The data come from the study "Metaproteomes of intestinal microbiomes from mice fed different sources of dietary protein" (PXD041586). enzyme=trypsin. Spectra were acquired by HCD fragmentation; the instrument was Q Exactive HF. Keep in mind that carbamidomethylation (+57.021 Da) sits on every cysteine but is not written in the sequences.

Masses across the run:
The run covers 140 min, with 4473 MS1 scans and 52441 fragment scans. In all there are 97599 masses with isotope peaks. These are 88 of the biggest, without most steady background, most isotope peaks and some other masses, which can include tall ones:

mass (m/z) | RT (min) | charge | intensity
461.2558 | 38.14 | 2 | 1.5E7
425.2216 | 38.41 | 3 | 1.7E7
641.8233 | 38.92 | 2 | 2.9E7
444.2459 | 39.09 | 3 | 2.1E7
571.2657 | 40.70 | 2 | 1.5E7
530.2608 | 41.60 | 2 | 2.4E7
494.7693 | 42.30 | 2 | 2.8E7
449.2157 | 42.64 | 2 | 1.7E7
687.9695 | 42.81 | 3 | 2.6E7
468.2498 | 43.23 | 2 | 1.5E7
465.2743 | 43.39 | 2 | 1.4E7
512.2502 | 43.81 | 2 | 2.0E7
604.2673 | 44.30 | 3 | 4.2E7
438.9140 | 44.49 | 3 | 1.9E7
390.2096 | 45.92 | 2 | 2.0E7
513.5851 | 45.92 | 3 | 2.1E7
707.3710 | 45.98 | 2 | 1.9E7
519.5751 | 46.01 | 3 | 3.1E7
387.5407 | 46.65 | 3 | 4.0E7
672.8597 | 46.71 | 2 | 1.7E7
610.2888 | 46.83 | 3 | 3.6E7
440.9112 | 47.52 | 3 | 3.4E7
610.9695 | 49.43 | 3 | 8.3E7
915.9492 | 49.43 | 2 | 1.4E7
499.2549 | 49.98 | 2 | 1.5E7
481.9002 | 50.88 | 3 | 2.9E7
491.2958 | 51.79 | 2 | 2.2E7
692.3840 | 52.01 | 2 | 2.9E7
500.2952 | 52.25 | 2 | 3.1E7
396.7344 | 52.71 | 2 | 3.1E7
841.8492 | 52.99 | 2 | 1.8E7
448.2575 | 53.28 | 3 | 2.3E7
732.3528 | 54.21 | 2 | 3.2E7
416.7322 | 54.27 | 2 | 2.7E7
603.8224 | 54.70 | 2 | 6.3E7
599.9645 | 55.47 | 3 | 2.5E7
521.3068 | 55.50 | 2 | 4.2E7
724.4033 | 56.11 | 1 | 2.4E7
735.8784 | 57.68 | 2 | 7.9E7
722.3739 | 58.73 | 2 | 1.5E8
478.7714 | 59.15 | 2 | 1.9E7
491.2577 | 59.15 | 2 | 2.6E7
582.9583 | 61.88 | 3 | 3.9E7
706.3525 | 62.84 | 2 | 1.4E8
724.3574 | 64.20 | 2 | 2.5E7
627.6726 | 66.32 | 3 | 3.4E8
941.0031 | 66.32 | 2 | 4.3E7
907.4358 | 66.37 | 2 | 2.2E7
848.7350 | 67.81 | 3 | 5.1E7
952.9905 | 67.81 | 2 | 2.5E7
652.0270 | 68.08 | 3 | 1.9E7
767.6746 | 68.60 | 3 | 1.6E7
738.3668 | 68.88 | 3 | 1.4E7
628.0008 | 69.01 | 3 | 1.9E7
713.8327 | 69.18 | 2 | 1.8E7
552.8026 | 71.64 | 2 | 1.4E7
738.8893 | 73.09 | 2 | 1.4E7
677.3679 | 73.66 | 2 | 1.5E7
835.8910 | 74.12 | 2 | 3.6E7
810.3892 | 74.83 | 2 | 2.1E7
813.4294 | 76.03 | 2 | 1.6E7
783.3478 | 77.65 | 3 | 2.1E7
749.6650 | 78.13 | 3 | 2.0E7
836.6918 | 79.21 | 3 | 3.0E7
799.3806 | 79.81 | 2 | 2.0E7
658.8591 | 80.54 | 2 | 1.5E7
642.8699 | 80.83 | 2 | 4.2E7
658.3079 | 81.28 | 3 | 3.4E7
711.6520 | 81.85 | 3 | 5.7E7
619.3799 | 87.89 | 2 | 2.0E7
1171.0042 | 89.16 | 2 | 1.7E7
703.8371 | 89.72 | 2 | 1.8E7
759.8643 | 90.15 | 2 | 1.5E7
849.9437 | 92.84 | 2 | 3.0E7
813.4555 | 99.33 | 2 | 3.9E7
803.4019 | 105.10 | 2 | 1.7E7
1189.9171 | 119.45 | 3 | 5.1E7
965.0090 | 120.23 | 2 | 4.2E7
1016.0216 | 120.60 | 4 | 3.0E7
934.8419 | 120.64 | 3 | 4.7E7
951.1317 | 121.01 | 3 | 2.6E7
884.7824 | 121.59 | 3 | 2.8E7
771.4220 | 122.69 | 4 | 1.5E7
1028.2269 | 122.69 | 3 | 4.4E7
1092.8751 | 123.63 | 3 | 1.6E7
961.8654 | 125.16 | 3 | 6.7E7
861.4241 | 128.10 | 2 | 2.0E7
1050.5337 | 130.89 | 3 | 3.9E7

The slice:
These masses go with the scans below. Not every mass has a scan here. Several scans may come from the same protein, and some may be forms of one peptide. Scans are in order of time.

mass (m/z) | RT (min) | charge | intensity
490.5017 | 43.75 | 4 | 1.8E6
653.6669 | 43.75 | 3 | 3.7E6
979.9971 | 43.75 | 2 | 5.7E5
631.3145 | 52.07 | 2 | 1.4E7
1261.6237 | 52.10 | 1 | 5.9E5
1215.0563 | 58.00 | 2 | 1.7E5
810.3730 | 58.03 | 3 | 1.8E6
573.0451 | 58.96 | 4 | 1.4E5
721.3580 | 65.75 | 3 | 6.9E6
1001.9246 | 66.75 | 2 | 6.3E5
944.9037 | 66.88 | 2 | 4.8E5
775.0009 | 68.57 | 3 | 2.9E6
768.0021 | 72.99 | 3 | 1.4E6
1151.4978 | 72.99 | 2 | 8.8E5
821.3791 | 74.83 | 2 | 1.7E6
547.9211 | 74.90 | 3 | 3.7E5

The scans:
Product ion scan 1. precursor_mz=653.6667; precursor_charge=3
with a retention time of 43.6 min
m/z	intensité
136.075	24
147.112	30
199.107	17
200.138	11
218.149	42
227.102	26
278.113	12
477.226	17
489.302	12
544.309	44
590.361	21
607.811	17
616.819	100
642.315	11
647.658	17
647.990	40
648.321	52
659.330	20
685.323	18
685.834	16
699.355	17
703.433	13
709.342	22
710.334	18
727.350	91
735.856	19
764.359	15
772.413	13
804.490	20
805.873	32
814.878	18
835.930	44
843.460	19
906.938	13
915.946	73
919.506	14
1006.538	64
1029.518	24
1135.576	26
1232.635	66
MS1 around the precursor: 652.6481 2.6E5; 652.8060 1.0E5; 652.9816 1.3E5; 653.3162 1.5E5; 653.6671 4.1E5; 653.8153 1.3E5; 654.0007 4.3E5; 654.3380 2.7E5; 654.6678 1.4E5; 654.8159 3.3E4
Assigned peaks:
mz,ion
147.112,y1
218.149,y2
489.302,y5
703.433,y7
804.490,y8
919.506,y9
1006.538,y10
1135.576,y11
1232.635,y12
616.819,y12^2+
835.930,y16^2+
915.946,y17^2+
727.350,b6
477.226,b8^2+
685.323,b12^2+
735.856,b13^2+
764.359,b14^2+
814.878,b15^2+
906.938,b17^2+
200.138,y2-H2O
607.811,y12-H2O^2+
709.342,b6-H2O
710.334,b6-NH3
805.873,b15-H2O^2+
699.355,a6
647.658,prec-H2O^3+
647.990,prec-NH3^3+
199.107,internal-PE-CO
227.102,internal-PE
648.321,prec-NH3^3+ isotope
Candidate: KCTVTHPESDTLTGTIAK - near certain

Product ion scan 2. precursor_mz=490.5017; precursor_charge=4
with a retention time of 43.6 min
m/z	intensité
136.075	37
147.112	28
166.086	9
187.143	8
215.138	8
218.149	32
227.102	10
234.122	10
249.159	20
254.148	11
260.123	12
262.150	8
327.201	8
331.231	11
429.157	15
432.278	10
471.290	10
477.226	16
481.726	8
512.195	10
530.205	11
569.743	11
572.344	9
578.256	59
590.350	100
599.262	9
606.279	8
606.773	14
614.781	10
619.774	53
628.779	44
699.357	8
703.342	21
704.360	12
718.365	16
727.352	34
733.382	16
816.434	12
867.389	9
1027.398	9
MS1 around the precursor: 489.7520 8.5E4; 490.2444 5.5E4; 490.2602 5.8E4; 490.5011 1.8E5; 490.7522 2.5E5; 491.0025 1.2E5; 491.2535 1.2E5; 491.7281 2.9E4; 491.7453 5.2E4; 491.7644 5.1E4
The same neutral mass as scan 1, at another charge and at about the same time. Recurring here: that scan's b6, b8^2+, y1 and y2.
Assigned peaks:
mz,ion
147.112,y1
218.149,y2
331.231,y3
432.278,y4
590.350,y6
727.352,b6
477.226,b8^2+
578.256,b10^2+
628.779,b11^2+
471.290,y5-H2O
569.743,b10-NH3^2+
619.774,b11-H2O^2+
699.357,a6
187.143,internal-TL-CO
215.138,internal-TL
227.102,internal-PE
260.123,internal-TGT
429.157,internal-PESD
530.205,internal-PESDT
Candidate: KCTVTHPESDTLTGTIAK - near certain

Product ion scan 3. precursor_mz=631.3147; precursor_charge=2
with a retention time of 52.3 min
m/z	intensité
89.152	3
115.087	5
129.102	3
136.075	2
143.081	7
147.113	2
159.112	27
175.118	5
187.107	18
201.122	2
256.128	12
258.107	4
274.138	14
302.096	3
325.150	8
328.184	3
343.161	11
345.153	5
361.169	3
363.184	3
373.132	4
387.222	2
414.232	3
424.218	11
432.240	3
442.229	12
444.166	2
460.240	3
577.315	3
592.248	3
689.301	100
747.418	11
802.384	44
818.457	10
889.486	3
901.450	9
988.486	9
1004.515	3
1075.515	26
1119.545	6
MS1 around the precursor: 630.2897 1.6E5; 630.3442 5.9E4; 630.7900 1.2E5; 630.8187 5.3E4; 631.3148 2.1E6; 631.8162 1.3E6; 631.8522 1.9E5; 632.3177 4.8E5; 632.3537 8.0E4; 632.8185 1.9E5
Assigned peaks:
mz,ion
175.118,y1
592.248,y5
689.301,y6
345.153,y6^2+
802.384,y7
901.450,y8
988.486,y9
1075.515,y10
187.107,b2
274.138,b3
361.169,b4
460.240,b5
256.128,b3-H2O
343.161,b4-H2O
442.229,b5-H2O
159.112,a2
432.240,a5
387.222,internal-SSVL
Candidate: SVSSVLPGCAER - near certain

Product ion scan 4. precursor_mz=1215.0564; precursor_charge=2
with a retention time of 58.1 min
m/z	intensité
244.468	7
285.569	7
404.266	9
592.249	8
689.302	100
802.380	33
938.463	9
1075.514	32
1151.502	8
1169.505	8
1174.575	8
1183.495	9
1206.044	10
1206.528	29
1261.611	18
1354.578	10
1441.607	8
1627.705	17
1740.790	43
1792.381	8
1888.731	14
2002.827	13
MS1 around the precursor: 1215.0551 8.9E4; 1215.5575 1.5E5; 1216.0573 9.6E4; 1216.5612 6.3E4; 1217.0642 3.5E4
Compared with scan 3, the neutral mass is about 1167.48 Da heavier. Recurring here: scan 3's y5, y6, y7 and y10. Moved by the same mass: scan 3's b2 to 1354.578 (b12 here), b3 to 1441.607 (b13 here), b5 to 1627.705 (b15 here).
Assigned peaks:
mz,ion
592.249,y5
689.302,y6
802.380,y7
1075.514,y10
1174.575,y11
1261.611,y12
2002.827,y18
1354.578,b12
1441.607,b13
1627.705,b15
1740.790,b16
1206.044,prec-H2O^2+
1206.528,prec-NH3^2+
Candidate: KAVQNSCGCYSVSSVLPGCAER - very likely

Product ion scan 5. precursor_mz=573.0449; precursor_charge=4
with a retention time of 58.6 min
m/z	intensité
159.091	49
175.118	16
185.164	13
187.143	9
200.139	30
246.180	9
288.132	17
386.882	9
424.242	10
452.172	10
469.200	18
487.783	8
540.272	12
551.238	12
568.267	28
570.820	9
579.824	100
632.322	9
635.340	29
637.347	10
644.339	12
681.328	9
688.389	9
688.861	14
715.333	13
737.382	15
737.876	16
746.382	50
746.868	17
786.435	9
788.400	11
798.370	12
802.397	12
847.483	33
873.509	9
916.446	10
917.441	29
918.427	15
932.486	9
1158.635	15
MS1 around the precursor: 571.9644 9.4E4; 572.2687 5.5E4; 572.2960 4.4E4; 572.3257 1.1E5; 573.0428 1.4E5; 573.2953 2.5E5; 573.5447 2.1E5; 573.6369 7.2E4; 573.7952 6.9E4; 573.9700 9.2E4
Assigned peaks:
mz,ion
688.389,y6
873.509,y8
487.783,y9^2+
1158.635,y11
579.824,y11^2+
386.882,y11^3+
644.339,y12^2+
737.382,y13^2+
469.200,b5
568.267,b6
715.333,b7
570.820,y11-H2O^2+
635.340,y12-H2O^2+
452.172,b5-NH3
551.238,b6-NH3
798.370,b8-H2O
540.272,a6
288.132,internal-TW
159.091,W immonium
Candidate: NPEGAVFTWEPSTGKDAVQKK - very likely

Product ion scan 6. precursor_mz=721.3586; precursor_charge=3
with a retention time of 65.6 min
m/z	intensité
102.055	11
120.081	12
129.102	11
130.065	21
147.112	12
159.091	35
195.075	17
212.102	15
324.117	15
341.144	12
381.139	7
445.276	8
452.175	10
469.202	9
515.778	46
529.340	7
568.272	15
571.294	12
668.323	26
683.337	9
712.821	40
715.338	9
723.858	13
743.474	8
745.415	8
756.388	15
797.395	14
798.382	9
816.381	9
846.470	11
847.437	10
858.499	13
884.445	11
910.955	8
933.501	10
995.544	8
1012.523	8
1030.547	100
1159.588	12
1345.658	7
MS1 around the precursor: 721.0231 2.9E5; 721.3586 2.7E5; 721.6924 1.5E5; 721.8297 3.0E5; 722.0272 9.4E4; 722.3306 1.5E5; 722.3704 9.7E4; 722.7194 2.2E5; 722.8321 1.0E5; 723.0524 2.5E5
Assigned peaks:
mz,ion
147.112,y1
445.276,y4
745.415,y7
846.470,y8
933.501,y9
1030.547,y10
515.778,y10^2+
1159.588,y11
1345.658,y12
723.858,y13^2+
797.395,y14^2+
910.955,y17^2+
212.102,b2
341.144,b3
469.202,b5
568.272,b6
715.338,b7
816.381,b8
129.102,y1-H2O
571.294,y11-H2O^2+
195.075,b2-NH3
324.117,b3-NH3
381.139,b4-NH3
452.175,b5-NH3
798.382,b8-H2O
102.055,E immonium
120.081,F immonium
159.091,W immonium
Candidate: NPEGAVFTWEPSTGKDAVQK as its M+1 isotope - very likely

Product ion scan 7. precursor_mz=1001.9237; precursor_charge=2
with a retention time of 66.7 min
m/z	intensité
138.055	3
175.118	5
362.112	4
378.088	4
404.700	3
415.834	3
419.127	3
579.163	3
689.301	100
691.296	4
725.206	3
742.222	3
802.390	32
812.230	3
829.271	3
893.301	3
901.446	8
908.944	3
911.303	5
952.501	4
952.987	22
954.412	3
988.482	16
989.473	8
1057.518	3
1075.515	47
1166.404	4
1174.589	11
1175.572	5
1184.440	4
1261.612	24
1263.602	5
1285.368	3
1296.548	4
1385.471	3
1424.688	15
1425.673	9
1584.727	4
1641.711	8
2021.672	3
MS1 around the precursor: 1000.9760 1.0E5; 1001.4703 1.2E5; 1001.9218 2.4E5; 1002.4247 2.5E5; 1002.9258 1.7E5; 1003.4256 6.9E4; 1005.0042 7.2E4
Relative to scan 4, the neutral mass is about 426.27 Da lighter. Shared peaks include that scan's y6, y7, y10, y11 and y12.
Assigned peaks:
mz,ion
175.118,y1
689.301,y6
802.390,y7
901.446,y8
988.482,y9
1075.515,y10
1174.589,y11
1261.612,y12
1424.688,y13
1584.727,y14
1641.711,y15
362.112,b3
419.127,b4
579.163,b5
742.222,b6
829.271,b7
1057.518,y10-H2O
725.206,b6-NH3
812.230,b7-NH3
911.303,b8-NH3
1184.440,b11-NH3
1296.548,b12-H2O
378.088,internal-CGC
Candidate: NSCGCYSVSSVLPGCAER - near certain

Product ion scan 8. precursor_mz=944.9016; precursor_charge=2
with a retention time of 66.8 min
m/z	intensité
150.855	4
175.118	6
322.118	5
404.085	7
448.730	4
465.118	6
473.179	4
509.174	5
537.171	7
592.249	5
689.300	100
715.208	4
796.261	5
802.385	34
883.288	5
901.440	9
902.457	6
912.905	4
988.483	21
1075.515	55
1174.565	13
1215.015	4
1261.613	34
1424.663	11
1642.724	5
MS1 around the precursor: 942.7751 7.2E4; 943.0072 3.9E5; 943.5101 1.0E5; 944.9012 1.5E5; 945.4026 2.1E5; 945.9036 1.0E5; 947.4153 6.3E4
Compared with scan 7, the neutral mass is about 114.04 Da lighter. The peaks in common include scan 7's y6, y7, y8, y9, y10, y11, y12 and y13. Shifted by that mass: scan 7's b5 to 465.118 (b4 here).
Assigned peaks:
mz,ion
175.118,y1
592.249,y5
689.300,y6
802.385,y7
901.440,y8
988.483,y9
1075.515,y10
1174.565,y11
1261.613,y12
1424.663,y13
465.118,b4
715.208,b6
796.261,b7-H2O
883.288,b8-H2O
Candidate: SCGCYSVSSVLPGCAER - near certain

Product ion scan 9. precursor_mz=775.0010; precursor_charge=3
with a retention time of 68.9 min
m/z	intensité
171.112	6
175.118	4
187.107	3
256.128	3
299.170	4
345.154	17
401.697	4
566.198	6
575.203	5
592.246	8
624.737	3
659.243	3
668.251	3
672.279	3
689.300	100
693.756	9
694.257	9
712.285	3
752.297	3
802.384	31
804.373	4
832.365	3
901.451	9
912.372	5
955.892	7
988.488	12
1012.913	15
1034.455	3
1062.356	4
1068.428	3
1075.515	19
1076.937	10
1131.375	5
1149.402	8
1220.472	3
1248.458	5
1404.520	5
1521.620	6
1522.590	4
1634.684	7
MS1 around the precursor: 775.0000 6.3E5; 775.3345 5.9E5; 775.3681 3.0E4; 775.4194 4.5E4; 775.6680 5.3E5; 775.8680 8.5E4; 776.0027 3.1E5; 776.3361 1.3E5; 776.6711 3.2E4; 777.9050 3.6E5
Assigned peaks: -
Candidate: unidentified

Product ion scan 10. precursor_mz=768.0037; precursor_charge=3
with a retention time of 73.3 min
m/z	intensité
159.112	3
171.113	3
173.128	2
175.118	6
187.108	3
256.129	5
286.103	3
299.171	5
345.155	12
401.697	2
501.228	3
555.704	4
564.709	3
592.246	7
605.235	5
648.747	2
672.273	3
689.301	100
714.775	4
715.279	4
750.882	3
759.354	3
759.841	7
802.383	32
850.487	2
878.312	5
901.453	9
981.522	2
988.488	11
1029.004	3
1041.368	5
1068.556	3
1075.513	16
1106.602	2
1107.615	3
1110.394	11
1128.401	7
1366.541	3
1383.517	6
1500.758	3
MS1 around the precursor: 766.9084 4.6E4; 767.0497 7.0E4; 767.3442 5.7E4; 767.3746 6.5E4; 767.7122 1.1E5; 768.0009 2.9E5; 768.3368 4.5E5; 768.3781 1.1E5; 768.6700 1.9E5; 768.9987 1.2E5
Compared with scan 4, this peptide measures about 127.11 Da lighter. Recurring here: scan 4's y5, y6, y7 and y10.
Assigned peaks:
mz,ion
175.118,y1
592.246,y5
689.301,y6
345.155,y6^2+
802.383,y7
401.697,y7^2+
901.453,y8
988.488,y9
1075.513,y10
171.113,b2
299.171,b3
501.228,b5
878.312,b8
1041.368,b9
1128.401,b10
672.273,y6-NH3
1110.394,b10-H2O
1383.517,b13-H2O
159.112,internal-SV-CO
187.108,internal-SV
Candidate: AVQN[Deamidated]SCGCYSVSSVLPGCAER - very likely

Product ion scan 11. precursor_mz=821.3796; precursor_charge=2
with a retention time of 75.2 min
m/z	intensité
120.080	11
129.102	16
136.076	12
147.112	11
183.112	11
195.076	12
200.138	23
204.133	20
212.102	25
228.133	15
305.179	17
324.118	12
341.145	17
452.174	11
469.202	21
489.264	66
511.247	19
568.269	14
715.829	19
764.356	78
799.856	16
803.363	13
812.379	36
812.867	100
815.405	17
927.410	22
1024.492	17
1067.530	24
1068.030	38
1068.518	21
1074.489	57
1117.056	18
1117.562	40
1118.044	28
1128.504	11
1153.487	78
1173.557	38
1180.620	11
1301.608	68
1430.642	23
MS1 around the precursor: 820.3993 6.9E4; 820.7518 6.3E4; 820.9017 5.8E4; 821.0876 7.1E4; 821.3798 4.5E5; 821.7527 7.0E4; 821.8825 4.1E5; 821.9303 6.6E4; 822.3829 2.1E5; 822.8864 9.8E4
Assigned peaks:
mz,ion
147.112,y1
204.133,y2
305.179,y3
489.264,y5
927.410,y8
1074.489,y9
1173.557,y10
1301.608,y12
1430.642,y13
715.829,y13^2+
764.356,y14^2+
212.102,b2
341.145,b3
469.202,b5
568.269,b6
1153.487,b10
129.102,y1-H2O
195.076,b2-NH3
324.118,b3-NH3
452.174,b5-NH3
812.379,prec-H2O^2+
812.867,prec-NH3^2+
228.133,internal-GAV
120.080,F immonium
Candidate: NPEGAVFTWEPSTGK with a sodium ion in place of a proton (+21.982 Da); the site is not settled - very likely

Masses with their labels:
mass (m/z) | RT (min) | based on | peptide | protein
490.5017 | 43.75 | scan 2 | KCTVTHPESDTLTGTIAK | Igh-VJ558
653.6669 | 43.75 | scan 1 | KCTVTHPESDTLTGTIAK | Igh-VJ558
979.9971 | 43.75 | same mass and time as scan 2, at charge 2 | KCTVTHPESDTLTGTIAK | Igh-VJ558
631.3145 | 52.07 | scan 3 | SVSSVLPGCAER | Igh-VJ558
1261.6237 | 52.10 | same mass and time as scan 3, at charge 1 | SVSSVLPGCAER | Igh-VJ558
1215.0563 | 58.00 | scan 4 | KAVQNSCGCYSVSSVLPGCAER | Igh-VJ558
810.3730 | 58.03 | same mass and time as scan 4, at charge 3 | KAVQNSCGCYSVSSVLPGCAER | Igh-VJ558
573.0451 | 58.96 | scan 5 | NPEGAVFTWEPSTGKDAVQKK | Igh-VJ558
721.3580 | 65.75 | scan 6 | NPEGAVFTWEPSTGKDAVQK as its M+1 isotope | Igh-VJ558
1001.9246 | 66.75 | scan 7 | NSCGCYSVSSVLPGCAER | Igh-VJ558
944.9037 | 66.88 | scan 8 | SCGCYSVSSVLPGCAER | Igh-VJ558
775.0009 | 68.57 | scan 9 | not assigned | -
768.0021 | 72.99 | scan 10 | AVQN[Deamidated]SCGCYSVSSVLPGCAER | Igh-VJ558
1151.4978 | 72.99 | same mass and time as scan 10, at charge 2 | AVQN[Deamidated]SCGCYSVSSVLPGCAER | Igh-VJ558
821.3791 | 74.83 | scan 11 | NPEGAVFTWEPSTGK with a sodium ion in place of a proton (+21.982 Da) (unlocalised) | Igh-VJ558
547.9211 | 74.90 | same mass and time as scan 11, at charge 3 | NPEGAVFTWEPSTGK with a sodium ion in place of a proton (+21.982 Da) (unlocalised) | Igh-VJ558

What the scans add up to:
- Scans 1, 2, 3, 4, 5, 6, 7, 8, 10 and 11: 9 peptides of Igh protein (Igh-VJ558, Q99KA4, Mus musculus). These scans cover residues 288-329 and 337-354 of its 487 residues.